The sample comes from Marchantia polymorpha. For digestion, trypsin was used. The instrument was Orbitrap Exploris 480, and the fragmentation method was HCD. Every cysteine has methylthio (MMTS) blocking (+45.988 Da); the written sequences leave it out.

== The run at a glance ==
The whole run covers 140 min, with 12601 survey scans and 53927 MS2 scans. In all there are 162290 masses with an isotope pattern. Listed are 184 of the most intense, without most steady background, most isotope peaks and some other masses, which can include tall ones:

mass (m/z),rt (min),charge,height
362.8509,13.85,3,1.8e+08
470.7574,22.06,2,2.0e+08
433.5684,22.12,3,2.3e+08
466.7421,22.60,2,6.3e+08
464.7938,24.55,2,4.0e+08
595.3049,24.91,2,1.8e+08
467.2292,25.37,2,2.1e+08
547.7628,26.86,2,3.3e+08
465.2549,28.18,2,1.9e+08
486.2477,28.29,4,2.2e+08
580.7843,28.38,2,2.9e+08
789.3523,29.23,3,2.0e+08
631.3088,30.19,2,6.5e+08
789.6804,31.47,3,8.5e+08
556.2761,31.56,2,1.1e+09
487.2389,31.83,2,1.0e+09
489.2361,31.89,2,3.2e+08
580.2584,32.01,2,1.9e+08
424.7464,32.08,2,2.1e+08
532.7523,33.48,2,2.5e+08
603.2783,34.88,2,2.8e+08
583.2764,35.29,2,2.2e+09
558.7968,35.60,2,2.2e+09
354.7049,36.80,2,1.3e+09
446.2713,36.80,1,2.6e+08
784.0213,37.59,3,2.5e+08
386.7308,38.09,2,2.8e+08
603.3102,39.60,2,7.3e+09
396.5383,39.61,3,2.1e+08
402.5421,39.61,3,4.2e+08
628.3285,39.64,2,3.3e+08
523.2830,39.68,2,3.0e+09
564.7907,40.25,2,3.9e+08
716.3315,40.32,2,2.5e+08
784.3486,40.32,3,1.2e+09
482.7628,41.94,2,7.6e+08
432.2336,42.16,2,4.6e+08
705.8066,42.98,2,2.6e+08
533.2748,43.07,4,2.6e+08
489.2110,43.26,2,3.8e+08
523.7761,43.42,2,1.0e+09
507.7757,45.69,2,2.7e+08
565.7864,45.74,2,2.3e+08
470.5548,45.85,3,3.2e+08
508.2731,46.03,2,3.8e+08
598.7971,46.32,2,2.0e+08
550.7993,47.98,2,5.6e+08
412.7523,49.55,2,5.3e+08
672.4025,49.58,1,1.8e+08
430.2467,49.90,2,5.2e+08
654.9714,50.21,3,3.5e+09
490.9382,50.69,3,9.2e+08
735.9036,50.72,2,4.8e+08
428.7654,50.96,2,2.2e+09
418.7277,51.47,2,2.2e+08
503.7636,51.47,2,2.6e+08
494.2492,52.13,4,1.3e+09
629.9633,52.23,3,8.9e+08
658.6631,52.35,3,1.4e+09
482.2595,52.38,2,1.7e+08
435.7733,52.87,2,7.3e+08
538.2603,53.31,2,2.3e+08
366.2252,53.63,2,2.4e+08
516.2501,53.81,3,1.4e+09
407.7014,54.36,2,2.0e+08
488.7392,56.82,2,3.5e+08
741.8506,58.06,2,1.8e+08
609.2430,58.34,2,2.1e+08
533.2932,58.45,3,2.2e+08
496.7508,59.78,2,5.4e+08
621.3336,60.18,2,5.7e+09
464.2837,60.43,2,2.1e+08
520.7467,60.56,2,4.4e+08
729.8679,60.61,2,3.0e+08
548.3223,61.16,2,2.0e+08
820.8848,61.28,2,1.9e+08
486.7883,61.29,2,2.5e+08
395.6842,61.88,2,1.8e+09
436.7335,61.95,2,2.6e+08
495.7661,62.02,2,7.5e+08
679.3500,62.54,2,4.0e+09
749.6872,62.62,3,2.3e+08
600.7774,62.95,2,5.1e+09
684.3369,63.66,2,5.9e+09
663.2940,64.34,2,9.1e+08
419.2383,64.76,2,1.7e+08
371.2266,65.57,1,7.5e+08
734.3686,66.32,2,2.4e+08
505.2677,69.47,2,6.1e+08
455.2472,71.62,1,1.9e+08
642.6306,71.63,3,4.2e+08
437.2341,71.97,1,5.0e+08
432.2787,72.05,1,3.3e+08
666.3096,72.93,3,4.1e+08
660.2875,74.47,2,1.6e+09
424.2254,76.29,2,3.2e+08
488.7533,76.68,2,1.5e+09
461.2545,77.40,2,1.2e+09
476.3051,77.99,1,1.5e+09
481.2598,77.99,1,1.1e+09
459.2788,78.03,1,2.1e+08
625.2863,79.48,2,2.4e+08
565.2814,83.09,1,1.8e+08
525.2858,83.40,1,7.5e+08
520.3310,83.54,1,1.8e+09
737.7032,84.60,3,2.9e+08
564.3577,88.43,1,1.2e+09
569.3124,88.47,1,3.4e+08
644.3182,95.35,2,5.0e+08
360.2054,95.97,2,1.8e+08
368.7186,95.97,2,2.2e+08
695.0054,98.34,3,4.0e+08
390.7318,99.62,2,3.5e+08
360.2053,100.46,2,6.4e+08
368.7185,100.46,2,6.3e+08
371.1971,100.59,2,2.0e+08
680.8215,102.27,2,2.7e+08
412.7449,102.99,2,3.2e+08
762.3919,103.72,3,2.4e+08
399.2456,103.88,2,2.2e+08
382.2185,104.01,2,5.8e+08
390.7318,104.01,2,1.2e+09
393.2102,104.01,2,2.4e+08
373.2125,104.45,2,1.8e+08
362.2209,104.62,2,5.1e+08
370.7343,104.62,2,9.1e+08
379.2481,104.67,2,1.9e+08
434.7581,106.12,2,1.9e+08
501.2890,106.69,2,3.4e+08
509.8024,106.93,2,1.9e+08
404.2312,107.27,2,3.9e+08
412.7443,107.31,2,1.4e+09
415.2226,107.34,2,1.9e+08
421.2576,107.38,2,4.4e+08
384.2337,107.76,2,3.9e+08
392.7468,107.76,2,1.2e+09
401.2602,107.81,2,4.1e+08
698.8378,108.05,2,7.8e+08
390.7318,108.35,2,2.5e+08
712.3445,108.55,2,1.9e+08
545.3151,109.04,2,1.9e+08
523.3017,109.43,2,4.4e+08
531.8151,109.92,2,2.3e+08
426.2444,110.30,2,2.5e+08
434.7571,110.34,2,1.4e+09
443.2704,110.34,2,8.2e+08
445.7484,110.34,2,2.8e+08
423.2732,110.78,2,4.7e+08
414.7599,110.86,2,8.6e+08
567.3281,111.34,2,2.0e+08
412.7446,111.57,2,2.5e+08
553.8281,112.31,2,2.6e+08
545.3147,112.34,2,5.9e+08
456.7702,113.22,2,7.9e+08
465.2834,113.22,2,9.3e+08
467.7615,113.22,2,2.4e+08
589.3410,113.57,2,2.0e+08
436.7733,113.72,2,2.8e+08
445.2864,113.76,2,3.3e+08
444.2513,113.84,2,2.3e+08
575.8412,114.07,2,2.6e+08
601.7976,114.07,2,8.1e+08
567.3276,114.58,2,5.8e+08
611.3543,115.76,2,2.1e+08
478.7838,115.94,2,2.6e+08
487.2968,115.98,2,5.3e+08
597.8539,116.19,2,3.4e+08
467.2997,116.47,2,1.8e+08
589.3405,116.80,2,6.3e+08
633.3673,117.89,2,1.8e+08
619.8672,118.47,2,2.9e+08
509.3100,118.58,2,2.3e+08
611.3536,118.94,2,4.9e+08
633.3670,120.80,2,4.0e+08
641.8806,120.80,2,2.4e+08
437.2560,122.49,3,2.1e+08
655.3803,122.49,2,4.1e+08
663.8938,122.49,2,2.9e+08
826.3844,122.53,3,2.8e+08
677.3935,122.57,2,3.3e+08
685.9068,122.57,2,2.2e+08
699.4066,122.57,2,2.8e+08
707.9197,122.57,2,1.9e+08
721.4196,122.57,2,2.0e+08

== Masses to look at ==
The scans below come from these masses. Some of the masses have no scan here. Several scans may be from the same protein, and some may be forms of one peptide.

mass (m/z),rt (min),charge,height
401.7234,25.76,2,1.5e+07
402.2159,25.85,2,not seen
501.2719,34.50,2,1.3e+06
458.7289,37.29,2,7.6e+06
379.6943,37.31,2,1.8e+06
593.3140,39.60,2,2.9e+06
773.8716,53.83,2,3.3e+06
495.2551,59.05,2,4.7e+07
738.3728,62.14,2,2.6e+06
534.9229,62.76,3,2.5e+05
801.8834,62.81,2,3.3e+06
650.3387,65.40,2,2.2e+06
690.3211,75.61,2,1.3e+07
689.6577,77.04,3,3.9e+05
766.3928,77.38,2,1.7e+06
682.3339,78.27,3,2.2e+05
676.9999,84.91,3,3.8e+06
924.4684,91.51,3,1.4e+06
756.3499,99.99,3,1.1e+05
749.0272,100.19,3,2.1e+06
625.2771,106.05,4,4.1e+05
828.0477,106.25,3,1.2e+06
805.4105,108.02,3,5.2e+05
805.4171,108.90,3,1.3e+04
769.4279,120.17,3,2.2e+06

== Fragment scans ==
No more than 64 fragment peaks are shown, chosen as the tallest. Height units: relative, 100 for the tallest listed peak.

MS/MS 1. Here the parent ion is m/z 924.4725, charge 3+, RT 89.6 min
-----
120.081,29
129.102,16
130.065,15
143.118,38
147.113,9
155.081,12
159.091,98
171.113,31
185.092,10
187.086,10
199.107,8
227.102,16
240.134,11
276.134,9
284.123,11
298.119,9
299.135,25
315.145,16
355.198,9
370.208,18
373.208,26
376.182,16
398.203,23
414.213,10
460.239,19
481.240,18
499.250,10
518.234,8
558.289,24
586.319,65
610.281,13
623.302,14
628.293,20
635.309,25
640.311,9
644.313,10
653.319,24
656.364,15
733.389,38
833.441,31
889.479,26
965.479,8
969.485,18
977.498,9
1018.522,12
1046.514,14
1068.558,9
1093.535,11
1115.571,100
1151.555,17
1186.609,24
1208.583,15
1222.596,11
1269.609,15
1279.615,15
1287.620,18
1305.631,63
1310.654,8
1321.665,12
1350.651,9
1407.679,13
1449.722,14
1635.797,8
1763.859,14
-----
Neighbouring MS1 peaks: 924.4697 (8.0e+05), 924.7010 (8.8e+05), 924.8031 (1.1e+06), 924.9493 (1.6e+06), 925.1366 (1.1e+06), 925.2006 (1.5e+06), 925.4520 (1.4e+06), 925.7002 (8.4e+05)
Fragment matches:
147.113: y1
376.182: y4
586.319: y6
733.389: y7
889.479: y9
1018.522: y10
1115.571: y11
558.289: y11++
1186.609: y12
171.113: b2
656.364: b6
969.485: b9
1068.558: b10
1310.654: b14
1093.535: b22++
129.102: y1-H2O
143.118: a2
284.123: PEG internal
355.198: KEP internal
120.081: imm(F)
Top hit: AVVEKEPSEVAGGGFQAPEGVFPLGGDK (confidence 90%)

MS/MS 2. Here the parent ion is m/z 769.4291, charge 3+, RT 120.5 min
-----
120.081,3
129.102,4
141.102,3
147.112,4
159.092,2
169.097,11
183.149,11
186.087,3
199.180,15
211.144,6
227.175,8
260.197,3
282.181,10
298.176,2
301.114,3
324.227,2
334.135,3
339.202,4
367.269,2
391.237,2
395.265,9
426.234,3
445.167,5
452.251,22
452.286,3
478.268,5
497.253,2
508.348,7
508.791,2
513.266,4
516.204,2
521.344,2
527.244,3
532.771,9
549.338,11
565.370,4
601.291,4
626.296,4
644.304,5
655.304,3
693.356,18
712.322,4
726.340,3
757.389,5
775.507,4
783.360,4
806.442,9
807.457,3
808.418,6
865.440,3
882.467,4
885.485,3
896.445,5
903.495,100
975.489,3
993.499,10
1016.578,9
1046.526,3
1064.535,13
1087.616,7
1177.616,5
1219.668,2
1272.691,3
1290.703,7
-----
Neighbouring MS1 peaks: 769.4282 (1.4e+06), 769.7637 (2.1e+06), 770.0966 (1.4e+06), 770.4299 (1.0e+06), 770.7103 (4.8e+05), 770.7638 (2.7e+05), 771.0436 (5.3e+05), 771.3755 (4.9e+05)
Fragment matches:
147.112: y1
260.197: y2
391.237: y3
478.268: y4
693.356: y6
806.442: y7
903.495: y8
452.251: y8++
1016.578: y9
508.791: y9++
1087.616: y10
1272.691: y12
227.175: b2
324.227: b3
395.265: b4
508.348: b5
565.370: b6
775.507: b8
1219.668: b13
1290.703: b14
129.102: y1-H2O
885.485: y8-H2O
757.389: y15-H2O++
199.180: a2
367.269: a4
141.102: PA-CO internal
169.097: PA internal
183.149: LP-CO internal
186.087: GQ internal
211.144: LP internal
282.181: LPA internal
298.176: PLS internal
301.114: DGQ internal
339.202: PALG internal
426.234: PLSQ internal
513.266: PLSQS internal
527.244: PLGSDG internal
549.338: PALGPL internal
644.304: PLSQSM internal
Top hit: LLPALGPLGSDGQALPLSQSMLK (confidence 99%)

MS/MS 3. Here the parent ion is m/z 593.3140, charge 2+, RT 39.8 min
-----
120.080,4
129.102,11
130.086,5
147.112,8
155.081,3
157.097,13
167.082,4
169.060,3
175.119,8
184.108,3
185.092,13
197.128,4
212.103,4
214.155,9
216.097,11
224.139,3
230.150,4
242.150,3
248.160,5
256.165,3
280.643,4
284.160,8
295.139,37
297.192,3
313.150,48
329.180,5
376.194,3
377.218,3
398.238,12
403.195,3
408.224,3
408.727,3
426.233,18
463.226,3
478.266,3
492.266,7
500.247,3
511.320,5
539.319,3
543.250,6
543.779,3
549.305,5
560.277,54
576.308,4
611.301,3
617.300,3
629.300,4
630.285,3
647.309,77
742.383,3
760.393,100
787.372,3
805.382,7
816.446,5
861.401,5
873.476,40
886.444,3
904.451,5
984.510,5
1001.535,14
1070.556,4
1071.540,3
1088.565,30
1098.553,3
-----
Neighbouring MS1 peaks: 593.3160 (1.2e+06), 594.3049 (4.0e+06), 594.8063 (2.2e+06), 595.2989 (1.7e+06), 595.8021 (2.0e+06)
Fragment matches:
175.119: y1
376.194: y4
463.226: y5
560.277: y6
280.643: y6++
647.309: y7
760.393: y8
873.476: y9
1001.535: y10
1088.565: y11
185.092: b2
313.150: b3
426.233: b4
539.319: b5
543.250: y6-NH3
629.300: y7-H2O
630.285: y7-NH3
742.383: y8-H2O
984.510: y10-NH3
492.266: y10-H2O++
1070.556: y11-H2O
1071.540: y11-NH3
167.082: b2-H2O
295.139: b3-H2O
408.224: b4-H2O
157.097: a2
398.238: a4
511.320: a5
214.155: QI-CO internal
216.097: SQ internal
242.150: QI internal
329.180: SQI internal
Top hit: PSQILSPSGSGR (confidence 99%)

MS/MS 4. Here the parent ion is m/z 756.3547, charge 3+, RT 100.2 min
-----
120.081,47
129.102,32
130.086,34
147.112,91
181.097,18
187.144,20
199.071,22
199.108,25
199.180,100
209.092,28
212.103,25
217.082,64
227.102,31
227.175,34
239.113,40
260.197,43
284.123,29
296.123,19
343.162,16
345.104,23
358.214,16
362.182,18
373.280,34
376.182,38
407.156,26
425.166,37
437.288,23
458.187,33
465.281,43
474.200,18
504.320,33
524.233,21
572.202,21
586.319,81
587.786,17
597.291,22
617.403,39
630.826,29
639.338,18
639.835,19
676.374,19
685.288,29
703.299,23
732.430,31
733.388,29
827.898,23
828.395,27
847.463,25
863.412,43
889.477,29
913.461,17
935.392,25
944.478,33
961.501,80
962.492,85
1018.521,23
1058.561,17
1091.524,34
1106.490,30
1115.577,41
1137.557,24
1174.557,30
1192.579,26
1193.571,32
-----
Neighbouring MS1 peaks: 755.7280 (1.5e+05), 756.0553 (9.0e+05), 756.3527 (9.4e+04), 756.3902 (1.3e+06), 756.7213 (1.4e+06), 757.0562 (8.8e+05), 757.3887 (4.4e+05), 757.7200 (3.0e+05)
Fragment matches:
147.112: y1
376.182: y4
586.319: y6
733.388: y7
889.477: y9
1137.557: y11
827.898: y17++
863.412: y18++
227.102: b2
129.102: y1-H2O
130.086: y1-NH3
209.092: b2-H2O
296.123: b3-H2O
425.166: b4-H2O
524.233: b5-H2O
199.108: a2
343.162: LGGD internal
358.214: FPL internal
120.081: imm(F)
828.395: y17++ isotope
Top hit: EPSEVAGGGFQAPEGVFPLGGDK, carrying a sodium ion in place of a proton (+21.982 Da) at an undetermined site (confidence 40%) or anything else (confidence 60%)

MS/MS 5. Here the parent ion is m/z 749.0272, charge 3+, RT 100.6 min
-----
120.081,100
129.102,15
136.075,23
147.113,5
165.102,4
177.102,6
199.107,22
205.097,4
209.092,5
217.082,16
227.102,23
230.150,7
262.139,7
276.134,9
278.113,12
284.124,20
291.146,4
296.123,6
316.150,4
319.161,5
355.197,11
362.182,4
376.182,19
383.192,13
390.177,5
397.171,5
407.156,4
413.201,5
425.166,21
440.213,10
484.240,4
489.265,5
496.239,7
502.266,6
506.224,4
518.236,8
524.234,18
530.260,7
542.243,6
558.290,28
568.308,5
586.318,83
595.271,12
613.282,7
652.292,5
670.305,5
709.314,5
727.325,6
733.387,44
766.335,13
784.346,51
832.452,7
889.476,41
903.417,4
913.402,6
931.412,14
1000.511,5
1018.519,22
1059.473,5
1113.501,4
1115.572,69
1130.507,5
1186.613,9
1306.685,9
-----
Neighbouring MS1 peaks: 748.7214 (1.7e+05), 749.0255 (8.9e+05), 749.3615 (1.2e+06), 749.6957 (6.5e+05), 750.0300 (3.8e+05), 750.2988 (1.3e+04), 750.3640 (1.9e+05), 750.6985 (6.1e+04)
Relative to scan 1, this peptide measures about 526.34 Da lighter. The peaks in common include that scan's y4, y6, y7, y9, y10, y11, y11++ and y12.
Fragment matches:
147.113: y1
262.139: y2
319.161: y3
376.182: y4
489.265: y5
586.318: y6
733.387: y7
832.452: y8
889.476: y9
1018.519: y10
1115.572: y11
558.290: y11++
1186.613: y12
227.102: b2
542.243: b5
613.282: b6
670.305: b7
727.325: b8
784.346: b9
931.412: b10
1059.473: b11
1130.507: b12
129.102: y1-H2O
568.308: y6-H2O
1000.511: y10-H2O
209.092: b2-H2O
296.123: b3-H2O
425.166: b4-H2O
524.234: b5-H2O
595.271: b6-H2O
652.292: b7-H2O
709.314: b8-H2O
766.335: b9-H2O
913.402: b10-H2O
199.107: a2
903.417: a10
177.102: GF-CO internal
205.097: GF internal
217.082: SE internal
276.134: FQ internal
284.124: PEG internal
316.150: SEV internal
383.192: PEGV internal
390.177: GGFQ internal
413.201: PSEV internal
440.213: PLGGD internal
484.240: PSEVA internal
530.260: PEGVF internal
120.081: imm(F)
Top hit: EPSEVAGGGFQAPEGVFPLGGDK (confidence 99%)

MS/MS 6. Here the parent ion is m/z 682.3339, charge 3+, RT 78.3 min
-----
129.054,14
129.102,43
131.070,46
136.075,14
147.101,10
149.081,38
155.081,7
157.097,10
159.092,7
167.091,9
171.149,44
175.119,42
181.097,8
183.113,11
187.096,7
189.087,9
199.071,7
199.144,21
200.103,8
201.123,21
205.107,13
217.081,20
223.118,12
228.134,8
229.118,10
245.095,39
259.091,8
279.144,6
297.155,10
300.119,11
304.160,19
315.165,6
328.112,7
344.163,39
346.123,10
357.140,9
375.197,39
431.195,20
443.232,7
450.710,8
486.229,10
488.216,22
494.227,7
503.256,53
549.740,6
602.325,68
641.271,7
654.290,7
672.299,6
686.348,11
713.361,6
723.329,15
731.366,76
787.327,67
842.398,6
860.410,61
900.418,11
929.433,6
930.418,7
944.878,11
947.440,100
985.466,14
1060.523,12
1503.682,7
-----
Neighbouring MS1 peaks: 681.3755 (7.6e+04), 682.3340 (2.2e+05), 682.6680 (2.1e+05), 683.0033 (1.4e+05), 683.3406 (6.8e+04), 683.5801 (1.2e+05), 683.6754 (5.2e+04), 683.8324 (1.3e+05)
Fragment matches:
175.119: y1
304.160: y2
375.197: y3
503.256: y4
602.325: y5
731.366: y6
860.410: y7
947.440: y8
1060.523: y9
1503.682: y14
199.144: b2
443.232: b4
686.348: b7
985.466: b10
486.229: y4-NH3
713.361: y6-H2O
842.398: y7-H2O
929.433: y8-H2O
930.418: y8-NH3
171.149: a2
155.081: GP internal
183.113: LS-H2O internal
189.087: SE-CO internal
199.071: SE-H2O internal
200.103: QA internal
201.123: LS internal
217.081: SE internal
228.134: VQ internal
229.118: DL internal
245.095: PM[+15.9949] internal
259.091: EE internal
300.119: PSD internal
328.112: SEE-H2O internal
344.163: VPM[+15.9949] internal
346.123: SEE internal
357.140: GPSD internal
431.195: PM[+15.9949]VS internal
488.216: PM[+15.9949]VSG internal
Top hit: VVPM[+15.9949]VSGPSDLSEEVQAER (confidence 99%)

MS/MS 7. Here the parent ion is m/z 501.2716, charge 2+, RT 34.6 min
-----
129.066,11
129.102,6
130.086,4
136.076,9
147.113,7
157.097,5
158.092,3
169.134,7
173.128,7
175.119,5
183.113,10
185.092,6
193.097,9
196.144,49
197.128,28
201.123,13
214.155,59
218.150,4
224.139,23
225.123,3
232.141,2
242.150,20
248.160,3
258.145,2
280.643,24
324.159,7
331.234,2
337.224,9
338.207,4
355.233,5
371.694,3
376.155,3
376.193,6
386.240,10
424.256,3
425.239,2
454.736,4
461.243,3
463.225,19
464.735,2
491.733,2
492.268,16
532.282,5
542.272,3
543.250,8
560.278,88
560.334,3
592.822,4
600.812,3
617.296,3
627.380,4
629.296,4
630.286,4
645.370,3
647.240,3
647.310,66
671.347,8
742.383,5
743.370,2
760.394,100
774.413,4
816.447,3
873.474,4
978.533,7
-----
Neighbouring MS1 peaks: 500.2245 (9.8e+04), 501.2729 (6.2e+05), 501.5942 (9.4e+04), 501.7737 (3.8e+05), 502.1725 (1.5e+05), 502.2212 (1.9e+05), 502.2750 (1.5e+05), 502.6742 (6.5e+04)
Against scan 3, the neutral mass is about 184.08 Da lighter. The peaks in common include scan 3's y1, y4, y5, y6, y6++, y7, y8 and y9. Shifted by that mass: that scan's b4 to 242.150 (b2 here), b5 to 355.233 (b3 here).
Fragment matches:
175.119: y1
232.141: y2
376.193: y4
463.225: y5
560.278: y6
280.643: y6++
647.310: y7
324.159: y7++
760.394: y8
873.474: y9
242.150: b2
355.233: b3
158.092: y1-NH3
542.272: y6-H2O
543.250: y6-NH3
629.296: y7-H2O
630.286: y7-NH3
742.383: y8-H2O
743.370: y8-NH3
371.694: y8-H2O++
224.139: b2-H2O
225.123: b2-NH3
337.224: b3-H2O
338.207: b3-NH3
424.256: b4-H2O
425.239: b4-NH3
214.155: a2
492.268: precursor-H2O++
157.097: SP-CO internal
173.128: LS-CO internal
183.113: LS-H2O internal
185.092: SP internal
201.123: LS internal
Top hit: QILSPSGSGR (confidence 99%)

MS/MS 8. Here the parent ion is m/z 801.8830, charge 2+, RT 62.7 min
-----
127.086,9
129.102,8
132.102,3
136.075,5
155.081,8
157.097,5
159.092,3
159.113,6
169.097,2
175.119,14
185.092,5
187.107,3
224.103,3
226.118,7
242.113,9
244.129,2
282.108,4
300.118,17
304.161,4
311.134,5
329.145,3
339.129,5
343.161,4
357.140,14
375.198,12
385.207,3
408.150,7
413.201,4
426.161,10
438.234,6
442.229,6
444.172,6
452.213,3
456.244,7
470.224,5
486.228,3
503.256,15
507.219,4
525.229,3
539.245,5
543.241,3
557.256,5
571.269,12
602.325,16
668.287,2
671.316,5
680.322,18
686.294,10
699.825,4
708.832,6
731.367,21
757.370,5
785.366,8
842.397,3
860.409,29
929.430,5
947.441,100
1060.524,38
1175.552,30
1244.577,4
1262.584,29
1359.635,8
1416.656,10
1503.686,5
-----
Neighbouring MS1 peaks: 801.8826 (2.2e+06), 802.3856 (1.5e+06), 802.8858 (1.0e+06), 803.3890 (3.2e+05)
Relative to scan 6, this peptide measures about 442.23 Da lighter. Recurring here: scan 6's y3, y4, y5, y6, y7, y8, y9 and y14. Moved by the same mass: scan 6's b10 to 543.241 (b6 here).
Fragment matches:
175.119: y1
304.161: y2
375.198: y3
503.256: y4
602.325: y5
731.367: y6
860.409: y7
947.441: y8
1060.524: y9
1175.552: y10
1262.584: y11
1359.635: y12
680.322: y12++
1416.656: y13
708.832: y13++
1503.686: y14
187.107: b2
244.129: b3
543.241: b6
486.228: y4-NH3
842.397: y7-H2O
929.430: y8-H2O
1244.577: y11-H2O
671.316: y12-H2O++
699.825: y13-H2O++
169.097: b2-H2O
226.118: b3-H2O
525.229: b6-H2O
159.113: a2
127.086: GP-CO internal
155.081: GP internal
157.097: PS-CO internal
185.092: PS internal
224.103: SGP-H2O internal
242.113: SGP internal
282.108: PSD-H2O internal
300.118: PSD internal
311.134: QAE-H2O internal
329.145: QAE internal
357.140: GPSD internal
413.201: PSDL internal
Top hit: VSGPSDLSEEVQAER (confidence 99%)

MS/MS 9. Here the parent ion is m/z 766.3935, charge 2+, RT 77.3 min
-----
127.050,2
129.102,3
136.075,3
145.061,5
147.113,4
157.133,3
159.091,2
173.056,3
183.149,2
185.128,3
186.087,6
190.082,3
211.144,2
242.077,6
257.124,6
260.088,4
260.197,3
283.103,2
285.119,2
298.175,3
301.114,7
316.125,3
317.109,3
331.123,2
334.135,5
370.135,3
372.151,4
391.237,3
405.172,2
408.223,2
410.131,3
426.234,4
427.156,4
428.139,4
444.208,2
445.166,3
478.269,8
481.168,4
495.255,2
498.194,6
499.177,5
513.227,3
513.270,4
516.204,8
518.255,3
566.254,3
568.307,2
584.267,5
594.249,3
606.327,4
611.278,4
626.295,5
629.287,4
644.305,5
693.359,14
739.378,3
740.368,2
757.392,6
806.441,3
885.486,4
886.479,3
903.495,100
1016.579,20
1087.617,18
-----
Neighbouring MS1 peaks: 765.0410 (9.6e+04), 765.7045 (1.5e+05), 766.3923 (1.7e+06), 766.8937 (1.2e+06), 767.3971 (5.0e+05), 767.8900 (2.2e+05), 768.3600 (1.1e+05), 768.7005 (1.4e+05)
Against scan 2, this peptide measures about 774.49 Da lighter. Recurring here: that scan's y2, y3, y4, y6, y7, y8, y9 and y10. Shifted by that mass: that scan's b13 to 445.166 (b5 here), b14 to 516.204 (b6 here).
Fragment matches:
147.113: y1
260.197: y2
391.237: y3
478.269: y4
606.327: y5
693.359: y6
806.441: y7
903.495: y8
1016.579: y9
1087.617: y10
145.061: b2
260.088: b3
317.109: b4
445.166: b5
516.204: b6
629.287: b7
129.102: y1-H2O
885.486: y8-H2O
127.050: b2-H2O
242.077: b3-H2O
427.156: b5-H2O
428.139: b5-NH3
498.194: b6-H2O
499.177: b6-NH3
611.278: b7-H2O
757.392: precursor-H2O++
157.133: AL-CO internal
173.056: DG internal
183.149: LP-CO internal
185.128: AL internal
186.087: GQ internal
211.144: LP internal
257.124: GQA internal
298.175: PLS internal
301.114: DGQ internal
372.151: DGQA internal
426.234: PLSQ internal
513.270: PLSQS internal
644.305: PLSQSM internal
Top hit: GSDGQALPLSQSMLK (confidence 99%)

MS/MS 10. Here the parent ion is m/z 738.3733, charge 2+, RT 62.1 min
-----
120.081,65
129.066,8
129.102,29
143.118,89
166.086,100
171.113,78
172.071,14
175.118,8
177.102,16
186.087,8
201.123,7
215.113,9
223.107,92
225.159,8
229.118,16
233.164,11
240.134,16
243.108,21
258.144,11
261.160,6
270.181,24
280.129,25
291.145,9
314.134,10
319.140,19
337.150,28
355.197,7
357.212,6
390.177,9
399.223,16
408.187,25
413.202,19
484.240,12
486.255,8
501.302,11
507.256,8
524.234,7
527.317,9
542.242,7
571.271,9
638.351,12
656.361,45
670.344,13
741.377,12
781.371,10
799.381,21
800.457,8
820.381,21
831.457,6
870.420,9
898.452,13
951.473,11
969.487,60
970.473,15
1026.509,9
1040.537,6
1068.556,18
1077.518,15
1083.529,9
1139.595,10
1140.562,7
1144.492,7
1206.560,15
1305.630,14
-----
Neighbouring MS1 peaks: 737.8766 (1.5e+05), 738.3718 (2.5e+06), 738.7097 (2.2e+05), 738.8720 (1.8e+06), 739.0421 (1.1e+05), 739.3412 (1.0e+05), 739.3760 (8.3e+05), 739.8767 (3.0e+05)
Against scan 1, this peptide measures about 1295.66 Da lighter. Shared peaks include scan 1's b2, b6, b9 and b10.
Fragment matches:
166.086: y1
223.107: y2
280.129: y3
337.150: y4
408.187: y5
507.256: y6
820.381: y9
1077.518: y11
1206.560: y12
1305.630: y13
171.113: b2
270.181: b3
399.223: b4
527.317: b5
656.361: b6
969.487: b9
1068.556: b10
1139.595: b11
319.140: y4-H2O
638.351: b6-H2O
951.473: b9-H2O
143.118: a2
129.066: AG internal
172.071: GGG internal
186.087: AGG internal
201.123: VE-CO internal
229.118: VE internal
240.134: EK-H2O internal
243.108: AGGG internal
258.144: EK internal
314.134: EPS internal
355.197: KEP internal
357.212: VEK internal
413.202: PSEV internal
484.240: EKEP internal
486.255: VEKE internal
120.081: imm(F)
Top hit: AVVEKEPSEVAGGGF (confidence 99%)

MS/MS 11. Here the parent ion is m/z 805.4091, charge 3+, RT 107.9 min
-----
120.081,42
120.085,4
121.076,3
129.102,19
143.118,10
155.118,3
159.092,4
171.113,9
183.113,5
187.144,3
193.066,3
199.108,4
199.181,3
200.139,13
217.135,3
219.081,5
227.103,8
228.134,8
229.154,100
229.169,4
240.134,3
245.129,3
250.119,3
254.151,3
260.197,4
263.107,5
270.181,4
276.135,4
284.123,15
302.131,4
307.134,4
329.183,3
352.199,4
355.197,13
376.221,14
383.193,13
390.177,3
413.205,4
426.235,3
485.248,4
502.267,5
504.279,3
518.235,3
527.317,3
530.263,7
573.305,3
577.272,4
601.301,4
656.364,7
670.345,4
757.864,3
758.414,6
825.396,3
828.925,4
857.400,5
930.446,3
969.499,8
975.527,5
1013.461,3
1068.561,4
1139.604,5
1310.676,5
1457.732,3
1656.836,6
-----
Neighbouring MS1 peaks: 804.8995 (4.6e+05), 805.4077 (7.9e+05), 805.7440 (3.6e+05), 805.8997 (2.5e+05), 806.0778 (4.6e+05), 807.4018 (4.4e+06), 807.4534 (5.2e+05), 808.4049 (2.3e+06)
Relative to scan 1, the neutral mass is about 357.19 Da lighter. Recurring here: scan 1's b2, b6, b9, b10 and b14.
Fragment matches:
229.154: y2
376.221: y3
758.414: y7
171.113: b2
270.181: b3
527.317: b5
656.364: b6
969.499: b9
485.248: b9++
1068.561: b10
1139.604: b11
1310.676: b14
1457.732: b15
1656.836: b17
828.925: b17++
143.118: a2
199.108: EP-CO internal
217.135: FP-CO internal
227.103: EP internal
228.134: VAG internal
245.129: FP internal
276.135: FQ internal
284.123: PEG internal
355.197: KEP internal
383.193: PEGV internal
390.177: GGFQ internal
413.205: PSEV internal
530.263: PEGVF internal
120.081: imm(F)
Top hit: AVVEKEPSEVAGGGFQAPEGVFPL (confidence 99%)

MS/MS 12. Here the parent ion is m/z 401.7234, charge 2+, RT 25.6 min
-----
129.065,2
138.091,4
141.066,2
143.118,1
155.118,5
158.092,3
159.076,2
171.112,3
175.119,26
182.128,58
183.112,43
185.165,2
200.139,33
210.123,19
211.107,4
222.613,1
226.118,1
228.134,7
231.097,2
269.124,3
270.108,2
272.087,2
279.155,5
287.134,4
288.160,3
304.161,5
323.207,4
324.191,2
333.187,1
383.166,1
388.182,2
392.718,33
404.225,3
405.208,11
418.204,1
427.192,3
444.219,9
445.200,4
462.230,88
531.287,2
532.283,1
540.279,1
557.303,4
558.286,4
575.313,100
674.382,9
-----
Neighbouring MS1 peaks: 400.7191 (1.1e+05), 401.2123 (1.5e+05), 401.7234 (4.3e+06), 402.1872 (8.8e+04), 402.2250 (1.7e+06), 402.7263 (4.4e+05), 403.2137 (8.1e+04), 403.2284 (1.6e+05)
Fragment matches:
175.119: y1
304.161: y2
405.208: y3
462.230: y4
575.313: y5
288.160: y5++
674.382: y6
228.134: b2
158.092: y1-NH3
287.134: y2-NH3
388.182: y3-NH3
444.219: y4-H2O
445.200: y4-NH3
222.613: y4-H2O++
557.303: y5-H2O
558.286: y5-NH3
279.155: y5-H2O++
210.123: b2-H2O
211.107: b2-NH3
323.207: b3-H2O
324.191: b3-NH3
200.139: a2
392.718: precursor-H2O++
141.066: GT-H2O internal
143.118: LG-CO internal
159.076: GT internal
171.112: LG internal
231.097: TE internal
Top hit: QVLGTER (confidence 99%)

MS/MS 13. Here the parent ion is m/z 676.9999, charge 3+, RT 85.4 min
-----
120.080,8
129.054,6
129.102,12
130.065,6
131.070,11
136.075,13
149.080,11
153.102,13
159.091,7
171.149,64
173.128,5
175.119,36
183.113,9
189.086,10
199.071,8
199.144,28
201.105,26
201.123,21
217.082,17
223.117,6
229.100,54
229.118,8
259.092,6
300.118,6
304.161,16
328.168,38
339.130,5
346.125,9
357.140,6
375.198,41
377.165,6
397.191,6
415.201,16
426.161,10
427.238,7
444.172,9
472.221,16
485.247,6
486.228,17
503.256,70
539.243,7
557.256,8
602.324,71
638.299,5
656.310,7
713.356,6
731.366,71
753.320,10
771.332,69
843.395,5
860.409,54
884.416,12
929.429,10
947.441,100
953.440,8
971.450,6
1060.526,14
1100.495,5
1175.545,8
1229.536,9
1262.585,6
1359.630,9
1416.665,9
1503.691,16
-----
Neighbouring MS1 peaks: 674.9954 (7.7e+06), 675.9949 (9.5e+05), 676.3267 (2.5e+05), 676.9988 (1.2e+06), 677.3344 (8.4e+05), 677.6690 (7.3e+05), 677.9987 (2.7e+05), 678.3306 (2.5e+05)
Against scan 6, the neutral mass is about 16.00 Da lighter. The peaks in common include that scan's y3, y4, y5, y6, y7, y8, y9 and y14. Moved by the same mass: that scan's b4 to 427.238.
Fragment matches:
175.119: y1
304.161: y2
375.198: y3
503.256: y4
602.324: y5
731.366: y6
860.409: y7
947.441: y8
1060.526: y9
1175.545: y10
1262.585: y11
1359.630: y12
1416.665: y13
1503.691: y14
199.144: b2
427.238: b4
485.247: y4-H2O
486.228: y4-NH3
713.356: y6-H2O
929.429: y8-H2O
171.149: a2
173.128: LS-CO internal
183.113: LS-H2O internal
189.086: SE-CO internal
199.071: SE-H2O internal
201.105: PM-CO internal
201.123: LS internal
217.082: SE internal
229.100: PM internal
229.118: DL internal
259.092: EE internal
300.118: PSD internal
328.168: VPM internal
346.125: SEE internal
357.140: GPSD internal
415.201: PMVS internal
472.221: PMVSG internal
Top hit: VVPMVSGPSDLSEEVQAER (confidence 99%)

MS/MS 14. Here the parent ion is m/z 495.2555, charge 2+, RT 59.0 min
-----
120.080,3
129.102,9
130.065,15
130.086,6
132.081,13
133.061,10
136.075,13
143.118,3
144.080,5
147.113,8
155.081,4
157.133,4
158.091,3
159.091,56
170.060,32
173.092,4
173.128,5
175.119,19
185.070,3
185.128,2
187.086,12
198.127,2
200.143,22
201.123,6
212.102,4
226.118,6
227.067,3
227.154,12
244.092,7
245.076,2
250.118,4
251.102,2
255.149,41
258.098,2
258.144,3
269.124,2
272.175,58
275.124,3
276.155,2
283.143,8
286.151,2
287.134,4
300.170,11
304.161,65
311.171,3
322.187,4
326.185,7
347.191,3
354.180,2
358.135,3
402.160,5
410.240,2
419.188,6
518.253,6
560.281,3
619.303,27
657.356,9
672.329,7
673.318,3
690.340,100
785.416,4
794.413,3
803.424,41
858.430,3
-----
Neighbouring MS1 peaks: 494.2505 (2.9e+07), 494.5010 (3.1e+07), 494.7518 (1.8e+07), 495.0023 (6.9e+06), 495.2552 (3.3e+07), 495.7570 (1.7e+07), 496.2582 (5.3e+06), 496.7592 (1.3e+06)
Fragment matches:
175.119: y1
304.161: y2
419.188: y3
518.253: y4
619.303: y5
690.340: y6
803.424: y7
300.170: b2
158.091: y1-NH3
286.151: y2-H2O
287.134: y2-NH3
402.160: y3-NH3
672.329: y6-H2O
673.318: y6-NH3
785.416: y7-H2O
272.175: a2
155.081: AT-H2O internal
157.133: LA-CO internal
173.092: AT internal
173.128: TV-CO internal
185.128: LA internal
201.123: TV internal
227.067: DE-H2O internal
245.076: DE internal
159.091: imm(W)
Top hit: WLATVDER (confidence 99%)
Another precursor seems to contribute: DQNYPGAIAIHHPNVAEK/4 at m/z 494.25, with y1 147.113, b2 244.092, y2 276.155, y3 347.191, b3 358.135, y6 657.356, y7 794.413

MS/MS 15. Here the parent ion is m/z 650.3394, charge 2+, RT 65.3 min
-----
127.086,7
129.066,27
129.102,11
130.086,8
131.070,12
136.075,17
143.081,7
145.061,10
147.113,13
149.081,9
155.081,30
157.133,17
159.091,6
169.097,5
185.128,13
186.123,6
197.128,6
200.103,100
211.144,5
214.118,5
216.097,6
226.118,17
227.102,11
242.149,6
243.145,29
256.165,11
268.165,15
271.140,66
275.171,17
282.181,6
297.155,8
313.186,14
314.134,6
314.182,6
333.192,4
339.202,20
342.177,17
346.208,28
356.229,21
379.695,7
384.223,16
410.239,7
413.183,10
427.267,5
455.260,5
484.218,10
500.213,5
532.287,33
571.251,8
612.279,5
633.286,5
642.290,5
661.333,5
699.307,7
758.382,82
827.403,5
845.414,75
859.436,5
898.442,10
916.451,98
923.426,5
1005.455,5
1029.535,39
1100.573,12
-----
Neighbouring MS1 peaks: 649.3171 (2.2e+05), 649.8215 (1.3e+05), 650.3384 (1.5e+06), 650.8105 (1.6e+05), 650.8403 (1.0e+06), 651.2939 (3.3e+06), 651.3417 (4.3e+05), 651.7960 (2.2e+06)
Fragment matches:
147.113: y1
275.171: y3
346.208: y4
532.287: y5
661.333: y6
758.382: y7
379.695: y7++
845.414: y8
916.451: y9
1029.535: y10
1100.573: y11
129.066: b2
200.103: b3
271.140: b4
384.223: b5
455.260: b6
129.102: y1-H2O
130.086: y1-NH3
827.403: y8-H2O
898.442: y9-H2O
243.145: a4
356.229: a5
427.267: a6
143.081: AA internal
157.133: AL-CO internal
185.128: AL internal
214.118: AAA internal
227.102: PE internal
256.165: AAL internal
314.134: SPE internal
413.183: PEW internal
484.218: PEWA internal
500.213: SPEW internal
612.279: PEWAGA internal
159.091: imm(W)
Top hit: GAAALASPEWAGAK (confidence 99%)

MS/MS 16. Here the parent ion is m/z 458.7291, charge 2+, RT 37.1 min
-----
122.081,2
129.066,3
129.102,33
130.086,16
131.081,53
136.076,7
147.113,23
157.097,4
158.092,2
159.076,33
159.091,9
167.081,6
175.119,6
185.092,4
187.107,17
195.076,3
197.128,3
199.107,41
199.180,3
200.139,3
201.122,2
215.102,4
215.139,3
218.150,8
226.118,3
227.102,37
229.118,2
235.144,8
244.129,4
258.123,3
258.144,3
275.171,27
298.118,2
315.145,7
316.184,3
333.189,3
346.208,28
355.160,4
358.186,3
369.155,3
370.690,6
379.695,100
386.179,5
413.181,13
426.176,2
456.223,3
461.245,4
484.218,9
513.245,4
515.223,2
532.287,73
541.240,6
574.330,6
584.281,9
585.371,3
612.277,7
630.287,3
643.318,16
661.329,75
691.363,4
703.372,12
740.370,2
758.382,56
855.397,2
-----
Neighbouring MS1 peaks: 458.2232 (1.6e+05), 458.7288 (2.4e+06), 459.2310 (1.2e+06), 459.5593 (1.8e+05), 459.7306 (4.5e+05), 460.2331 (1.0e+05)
Compared with scan 15, the neutral mass is about 383.22 Da lighter. The peaks in common include that scan's y1, y3, y4, y5, y6, y7 and y7++.
Fragment matches:
147.113: y1
218.150: y2
275.171: y3
346.208: y4
532.287: y5
661.329: y6
758.382: y7
379.695: y7++
159.076: b2
129.102: y1-H2O
130.086: y1-NH3
200.139: y2-H2O
201.122: y2-NH3
258.144: y3-NH3
643.318: y6-H2O
740.370: y7-H2O
370.690: y7-H2O++
131.081: a2
129.066: AG internal
157.097: SP-CO internal
167.081: SP-H2O internal
185.092: SP internal
199.107: PE-CO internal
227.102: PE internal
258.123: WA internal
315.145: WAG internal
386.179: WAGA internal
413.181: PEW internal
484.218: PEWA internal
541.240: PEWAG internal
612.277: PEWAGA internal
159.091: imm(W)
Top hit: ASPEWAGAK (confidence 99%)

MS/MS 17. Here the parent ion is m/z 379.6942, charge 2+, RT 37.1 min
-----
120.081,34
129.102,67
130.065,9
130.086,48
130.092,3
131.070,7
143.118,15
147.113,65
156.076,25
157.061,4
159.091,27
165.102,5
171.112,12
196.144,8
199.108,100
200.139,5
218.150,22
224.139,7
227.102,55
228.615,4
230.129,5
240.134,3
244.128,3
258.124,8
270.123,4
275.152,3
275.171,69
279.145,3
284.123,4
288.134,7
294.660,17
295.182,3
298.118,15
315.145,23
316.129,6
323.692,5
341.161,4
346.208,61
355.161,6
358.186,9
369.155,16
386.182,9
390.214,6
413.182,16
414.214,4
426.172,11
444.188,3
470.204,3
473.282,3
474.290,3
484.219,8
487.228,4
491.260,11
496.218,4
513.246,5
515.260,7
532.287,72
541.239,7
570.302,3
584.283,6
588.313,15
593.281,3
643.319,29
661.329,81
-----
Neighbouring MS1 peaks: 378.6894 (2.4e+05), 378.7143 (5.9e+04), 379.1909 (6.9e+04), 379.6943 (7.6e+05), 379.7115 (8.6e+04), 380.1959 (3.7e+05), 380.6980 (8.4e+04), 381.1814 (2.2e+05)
Relative to scan 16, the neutral mass is about 158.07 Da lighter. The two peak together, so the shorter may have broken off the longer in the ion source. Shared peaks include scan 16's y1, y2, y3, y4, y5 and y6.
Fragment matches:
147.113: y1
218.150: y2
275.171: y3
346.208: y4
532.287: y5
661.329: y6
227.102: b2
413.182: b3
484.219: b4
541.239: b5
129.102: y1-H2O
130.086: y1-NH3
200.139: y2-H2O
515.260: y5-NH3
643.319: y6-H2O
199.108: a2
513.246: a5
230.129: WA-CO internal
258.124: WA internal
288.134: EW-CO internal
298.118: EW-H2O internal
315.145: WAG internal
316.129: EW internal
386.182: WAGA internal
444.188: EWAG internal
159.091: imm(W)
Top hit: PEWAGAK (confidence 99%)

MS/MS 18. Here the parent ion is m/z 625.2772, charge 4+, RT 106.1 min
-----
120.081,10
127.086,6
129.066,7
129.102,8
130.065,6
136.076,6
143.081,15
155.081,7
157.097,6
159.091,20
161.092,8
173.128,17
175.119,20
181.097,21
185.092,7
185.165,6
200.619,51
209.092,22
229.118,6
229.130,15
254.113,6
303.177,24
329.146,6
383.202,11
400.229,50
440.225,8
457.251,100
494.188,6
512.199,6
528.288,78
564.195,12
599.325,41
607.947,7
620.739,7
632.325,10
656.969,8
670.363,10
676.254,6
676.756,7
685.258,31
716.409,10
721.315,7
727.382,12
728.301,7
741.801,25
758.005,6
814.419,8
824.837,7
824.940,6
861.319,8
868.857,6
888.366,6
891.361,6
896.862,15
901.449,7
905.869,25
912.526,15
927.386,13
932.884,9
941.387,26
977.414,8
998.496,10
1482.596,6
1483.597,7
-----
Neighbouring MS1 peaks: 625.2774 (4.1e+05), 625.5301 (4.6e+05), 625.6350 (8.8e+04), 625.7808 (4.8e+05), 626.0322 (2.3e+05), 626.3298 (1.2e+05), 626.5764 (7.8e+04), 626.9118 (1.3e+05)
Fragment matches:
175.119: y1
303.177: y3
400.229: y4
200.619: y4++
457.251: y5
229.130: y5++
528.288: y6
599.325: y7
670.363: y8
727.382: y9
814.419: y10
901.449: y11
998.496: y12
383.202: y4-NH3
440.225: y5-NH3
209.092: b2-H2O
512.199: b5-H2O
1482.596: b13-H2O
127.086: GP-CO internal
129.066: GA internal
143.081: AA internal
155.081: GP internal
157.097: PS-CO internal
185.092: PS internal
229.118: LD internal
329.146: PSSG internal
120.081: imm(F)
1483.597: b13-H2O isotope
Top hit: EPSTDFSLDDLELPSSGAAAGPGAR with a calcium ion in place of two protons (+37.947 Da) (unlocalised) (confidence 40%) or anything else (confidence 60%)

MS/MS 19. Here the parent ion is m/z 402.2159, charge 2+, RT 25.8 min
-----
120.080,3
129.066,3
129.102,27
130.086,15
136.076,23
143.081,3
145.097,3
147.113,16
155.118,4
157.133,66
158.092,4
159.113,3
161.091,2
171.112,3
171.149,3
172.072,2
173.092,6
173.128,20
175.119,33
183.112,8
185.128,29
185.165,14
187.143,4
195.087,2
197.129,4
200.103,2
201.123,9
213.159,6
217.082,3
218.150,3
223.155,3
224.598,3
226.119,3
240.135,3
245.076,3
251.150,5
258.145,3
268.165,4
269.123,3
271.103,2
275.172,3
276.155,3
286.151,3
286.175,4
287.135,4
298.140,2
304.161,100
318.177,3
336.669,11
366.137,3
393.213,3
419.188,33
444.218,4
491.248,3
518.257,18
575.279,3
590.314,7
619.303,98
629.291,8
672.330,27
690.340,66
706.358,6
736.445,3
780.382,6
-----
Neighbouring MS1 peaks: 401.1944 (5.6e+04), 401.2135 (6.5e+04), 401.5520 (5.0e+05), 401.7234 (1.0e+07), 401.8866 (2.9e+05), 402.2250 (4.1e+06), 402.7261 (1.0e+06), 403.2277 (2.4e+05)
Against scan 14, the neutral mass is about 186.08 Da lighter. The peaks in common include scan 14's y1, y2, y3, y4, y5 and y6.
Fragment matches:
175.119: y1
304.161: y2
419.188: y3
518.257: y4
619.303: y5
690.340: y6
185.128: b2
286.175: b3
158.092: y1-NH3
286.151: y2-H2O
287.135: y2-NH3
672.330: y6-H2O
336.669: y6-H2O++
268.165: b3-H2O
157.133: a2
393.213: precursor-H2O++
145.097: AT-CO internal
173.092: AT internal
173.128: TV-CO internal
183.112: TV-H2O internal
201.123: TV internal
217.082: DE-CO internal
245.076: DE internal
Top hit: LATVDER (confidence 99%)

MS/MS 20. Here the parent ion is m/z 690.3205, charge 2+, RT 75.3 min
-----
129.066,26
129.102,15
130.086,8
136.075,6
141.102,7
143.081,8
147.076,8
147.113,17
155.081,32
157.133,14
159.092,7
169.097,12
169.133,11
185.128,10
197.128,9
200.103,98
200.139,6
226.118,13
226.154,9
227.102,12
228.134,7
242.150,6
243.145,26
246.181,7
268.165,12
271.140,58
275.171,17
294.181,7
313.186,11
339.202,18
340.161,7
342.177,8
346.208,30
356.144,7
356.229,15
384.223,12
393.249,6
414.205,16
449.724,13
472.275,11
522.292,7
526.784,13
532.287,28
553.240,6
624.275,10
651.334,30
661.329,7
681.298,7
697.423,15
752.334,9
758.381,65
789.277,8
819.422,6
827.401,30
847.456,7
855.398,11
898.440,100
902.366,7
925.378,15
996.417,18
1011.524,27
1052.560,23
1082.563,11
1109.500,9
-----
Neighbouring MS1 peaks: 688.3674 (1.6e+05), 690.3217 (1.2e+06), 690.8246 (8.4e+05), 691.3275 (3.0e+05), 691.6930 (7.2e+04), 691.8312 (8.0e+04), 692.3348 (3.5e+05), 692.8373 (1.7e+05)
Against scan 15, the neutral mass is about 79.96 Da heavier. Shared peaks include that scan's b4, b5, y1, y3, y4, y5, y6 and y7. Moved by the same mass: that scan's y8 to 925.378, y9 to 996.417, y10 to 1109.500.
Fragment matches:
147.113: y1
275.171: y3
346.208: y4
532.287: y5
661.329: y6
758.381: y7
925.378: y8
996.417: y9
1109.500: y10
129.066: b2
200.103: b3
271.140: b4
384.223: b5
129.102: y1-H2O
130.086: y1-NH3
200.139: y2-H2O
827.401: y8-H3PO4
414.205: y8-H3PO4++
898.440: y9-H3PO4
449.724: y9-H3PO4++
1011.524: y10-H3PO4
1082.563: y11-H3PO4
243.145: a4
356.229: a5
143.081: AA internal
157.133: AL-CO internal
185.128: AL internal
227.102: PE internal
159.092: imm(W)
Top hit: GAAALAS[+79.9663]PEWAGAK (confidence 99%)

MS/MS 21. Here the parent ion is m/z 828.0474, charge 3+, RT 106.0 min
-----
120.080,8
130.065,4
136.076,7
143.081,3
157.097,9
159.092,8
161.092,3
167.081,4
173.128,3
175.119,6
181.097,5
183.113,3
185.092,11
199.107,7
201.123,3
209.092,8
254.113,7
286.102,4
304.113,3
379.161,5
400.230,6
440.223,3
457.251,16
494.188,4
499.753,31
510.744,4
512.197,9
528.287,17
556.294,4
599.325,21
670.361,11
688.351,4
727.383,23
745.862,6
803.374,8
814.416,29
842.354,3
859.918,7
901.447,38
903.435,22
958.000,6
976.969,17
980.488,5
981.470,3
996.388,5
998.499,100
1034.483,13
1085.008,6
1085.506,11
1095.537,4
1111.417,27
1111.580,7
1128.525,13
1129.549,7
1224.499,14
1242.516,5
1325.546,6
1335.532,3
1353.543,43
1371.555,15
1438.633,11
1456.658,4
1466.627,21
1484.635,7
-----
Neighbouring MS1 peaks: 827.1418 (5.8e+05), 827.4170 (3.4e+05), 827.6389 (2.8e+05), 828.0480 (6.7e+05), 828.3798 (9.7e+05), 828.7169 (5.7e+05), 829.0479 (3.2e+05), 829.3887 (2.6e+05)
Fragment matches:
175.119: y1
400.230: y4
457.251: y5
528.287: y6
599.325: y7
670.361: y8
727.383: y9
814.416: y10
901.447: y11
998.499: y12
499.753: y12++
1111.580: y13
556.294: y13++
745.862: y16++
803.374: y17++
859.918: y18++
903.435: y19++
976.969: y20++
1034.483: y21++
1085.008: y22++
1128.525: y23++
1242.516: b11
1371.555: b12
1484.635: b13
440.223: y5-NH3
980.488: y12-H2O
981.470: y12-NH3
209.092: b2-H2O
512.197: b5-H2O
1111.417: b10-H2O
1224.499: b11-H2O
1353.543: b12-H2O
1466.627: b13-H2O
199.107: a2
143.081: AA internal
157.097: PS-CO internal
167.081: PS-H2O internal
173.128: SL-CO internal
183.113: SL-H2O internal
185.092: PS internal
201.123: SL internal
286.102: STD-H2O internal
304.113: STD internal
120.080: imm(F)
1085.506: y22++ isotope
Top hit: EPSTDFSLDDLELPSSGAAAGPGAR + a sodium ion in place of a proton (+21.982 Da) (site open) (confidence 90%)

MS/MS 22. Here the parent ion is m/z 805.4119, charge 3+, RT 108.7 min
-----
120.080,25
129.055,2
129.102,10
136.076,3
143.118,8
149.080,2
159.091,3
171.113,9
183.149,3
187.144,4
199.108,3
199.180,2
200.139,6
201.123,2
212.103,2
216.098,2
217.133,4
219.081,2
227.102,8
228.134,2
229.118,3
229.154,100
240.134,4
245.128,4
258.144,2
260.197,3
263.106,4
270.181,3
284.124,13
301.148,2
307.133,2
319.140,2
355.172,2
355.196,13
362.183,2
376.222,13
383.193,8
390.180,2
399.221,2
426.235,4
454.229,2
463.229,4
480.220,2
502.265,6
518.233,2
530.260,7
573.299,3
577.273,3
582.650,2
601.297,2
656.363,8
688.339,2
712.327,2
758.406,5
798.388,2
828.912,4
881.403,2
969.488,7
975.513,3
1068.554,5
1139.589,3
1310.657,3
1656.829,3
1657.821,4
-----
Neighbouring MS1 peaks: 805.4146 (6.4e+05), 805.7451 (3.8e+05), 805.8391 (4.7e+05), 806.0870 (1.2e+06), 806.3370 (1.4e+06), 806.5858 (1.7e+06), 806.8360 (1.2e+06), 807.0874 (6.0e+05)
Same precursor as scan 11. The peaks in common include that scan's b10, b11, b14, b17, b17++, y2, y3 and y7.
Fragment matches:
229.154: y2
376.222: y3
758.406: y7
171.113: b2
270.181: b3
399.221: b4
656.363: b6
969.488: b9
1068.554: b10
1139.589: b11
1310.657: b14
1656.829: b17
828.912: b17++
143.118: a2
199.108: EP-CO internal
201.123: VE-CO internal
217.133: FP-CO internal
227.102: EP internal
228.134: VAG internal
229.118: VE internal
240.134: EK-H2O internal
245.128: FP internal
258.144: EK internal
284.124: PEG internal
319.140: GGGF internal
355.196: KEP internal
383.193: PEGV internal
390.180: GGFQ internal
530.260: PEGVF internal
120.080: imm(F)
1657.821: b17 isotope
Top hit: AVVEKEPSEVAGGGFQAPEGVFPL (confidence 90%)

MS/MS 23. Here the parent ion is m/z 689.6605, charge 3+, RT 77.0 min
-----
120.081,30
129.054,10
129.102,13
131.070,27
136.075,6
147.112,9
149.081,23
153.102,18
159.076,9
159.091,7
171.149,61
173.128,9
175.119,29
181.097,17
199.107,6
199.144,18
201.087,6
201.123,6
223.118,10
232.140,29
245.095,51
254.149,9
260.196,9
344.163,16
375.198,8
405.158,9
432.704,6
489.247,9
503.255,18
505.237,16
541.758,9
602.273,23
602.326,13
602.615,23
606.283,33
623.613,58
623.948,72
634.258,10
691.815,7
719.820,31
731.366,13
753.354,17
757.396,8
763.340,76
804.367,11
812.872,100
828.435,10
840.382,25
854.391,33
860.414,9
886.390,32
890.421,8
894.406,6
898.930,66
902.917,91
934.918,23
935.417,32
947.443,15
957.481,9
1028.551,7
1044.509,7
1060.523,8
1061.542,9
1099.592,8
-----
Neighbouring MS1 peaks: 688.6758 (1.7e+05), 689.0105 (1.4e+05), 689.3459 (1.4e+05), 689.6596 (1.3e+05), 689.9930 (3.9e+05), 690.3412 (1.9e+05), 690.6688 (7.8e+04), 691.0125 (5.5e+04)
Relative to scan 6, the neutral mass is about 21.98 Da heavier. Recurring here: scan 6's y1, y3, y4, y5, y6, y7, y8 and y9.
Fragment matches:
175.119: y1
375.198: y3
503.255: y4
602.326: y5
731.366: y6
860.414: y7
947.443: y8
1060.523: y9
719.820: y13++
763.340: y14++
812.872: y15++
886.390: y16++
934.918: y17++
623.613: y17+++
199.144: b2
804.367: y15-NH3++
854.391: y16-CH4SO++
902.917: y17-CH4SO++
171.149: a2
344.163: VPM[+15.9949] internal
623.948: y17+++ isotope
935.417: y17++ isotope
Top hit: VVPM[+15.9949]VSGPSDLSEEVQAER + a sodium ion in place of a proton (+21.982 Da) (site open) (confidence 90%)

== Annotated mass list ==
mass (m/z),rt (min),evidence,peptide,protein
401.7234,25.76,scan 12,QVLGTER,non-specific serine/threonine protein kinase (A0A176WSA1)
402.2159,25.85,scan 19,LATVDER,non-specific serine/threonine protein kinase (A0A176WSA1)
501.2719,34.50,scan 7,QILSPSGSGR,non-specific serine/threonine protein kinase (A0A176WSA1)
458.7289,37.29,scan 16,ASPEWAGAK,non-specific serine/threonine protein kinase (A0A176WSA1)
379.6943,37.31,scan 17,PEWAGAK,non-specific serine/threonine protein kinase (A0A176WSA1)
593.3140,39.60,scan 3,PSQILSPSGSGR,non-specific serine/threonine protein kinase (A0A176WSA1)
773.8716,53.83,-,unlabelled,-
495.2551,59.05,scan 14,WLATVDER,non-specific serine/threonine protein kinase (A0A176WSA1)
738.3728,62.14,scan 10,AVVEKEPSEVAGGGF,non-specific serine/threonine protein kinase (A0A176WSA1)
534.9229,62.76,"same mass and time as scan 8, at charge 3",VSGPSDLSEEVQAER,non-specific serine/threonine protein kinase (A0A176WSA1)
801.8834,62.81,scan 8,VSGPSDLSEEVQAER,non-specific serine/threonine protein kinase (A0A176WSA1)
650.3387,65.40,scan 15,GAAALASPEWAGAK,non-specific serine/threonine protein kinase (A0A176WSA1)
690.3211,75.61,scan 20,GAAALAS[+79.9663]PEWAGAK,non-specific serine/threonine protein kinase (A0A176WSA1)
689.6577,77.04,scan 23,VVPM[+15.9949]VSGPSDLSEEVQAER with a sodium ion in place of a proton (+21.982 Da); the site is not settled,non-specific serine/threonine protein kinase (A0A176WSA1)
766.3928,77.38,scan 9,GSDGQALPLSQSMLK,non-specific serine/threonine protein kinase (A0A176WSA1)
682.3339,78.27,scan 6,VVPM[+15.9949]VSGPSDLSEEVQAER,non-specific serine/threonine protein kinase (A0A176WSA1)
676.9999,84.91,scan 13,VVPMVSGPSDLSEEVQAER,non-specific serine/threonine protein kinase (A0A176WSA1)
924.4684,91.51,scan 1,AVVEKEPSEVAGGGFQAPEGVFPLGGDK,non-specific serine/threonine protein kinase (A0A176WSA1)
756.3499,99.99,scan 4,EPSEVAGGGFQAPEGVFPLGGDK with a sodium ion in place of a proton (+21.982 Da) (unlocalised) (only a guess),"non-specific serine/threonine protein kinase (A0A176WSA1), if the peptide is right"
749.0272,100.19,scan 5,EPSEVAGGGFQAPEGVFPLGGDK,non-specific serine/threonine protein kinase (A0A176WSA1)
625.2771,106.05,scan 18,"EPSTDFSLDDLELPSSGAAAGPGAR and a calcium ion in place of two protons (+37.947 Da), position not fixed by the fragments (only a guess)","non-specific serine/threonine protein kinase (A0A176WSA1), if the peptide is right"
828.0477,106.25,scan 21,EPSTDFSLDDLELPSSGAAAGPGAR with a sodium ion in place of a proton (+21.982 Da); the site is not settled,non-specific serine/threonine protein kinase (A0A176WSA1)
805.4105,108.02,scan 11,AVVEKEPSEVAGGGFQAPEGVFPL,non-specific serine/threonine protein kinase (A0A176WSA1)
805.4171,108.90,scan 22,AVVEKEPSEVAGGGFQAPEGVFPL,non-specific serine/threonine protein kinase (A0A176WSA1)
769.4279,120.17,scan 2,LLPALGPLGSDGQALPLSQSMLK,non-specific serine/threonine protein kinase (A0A176WSA1)

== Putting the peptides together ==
- Scans 1, 2, 3, 5, 6, 7, 8, 9, 10, 11, 12, 13, 14, 15, 16, 17, 19, 20, 21, 22 and 23: 17 peptides of non-specific serine/threonine protein kinase (AXG93_2587s1380, A0A176WSA1). These scans cover residues 65-99, 104-110, 126-133, 143-181 and 184-230 of its 1115 residues. Scans 4 and 18 may belong here too.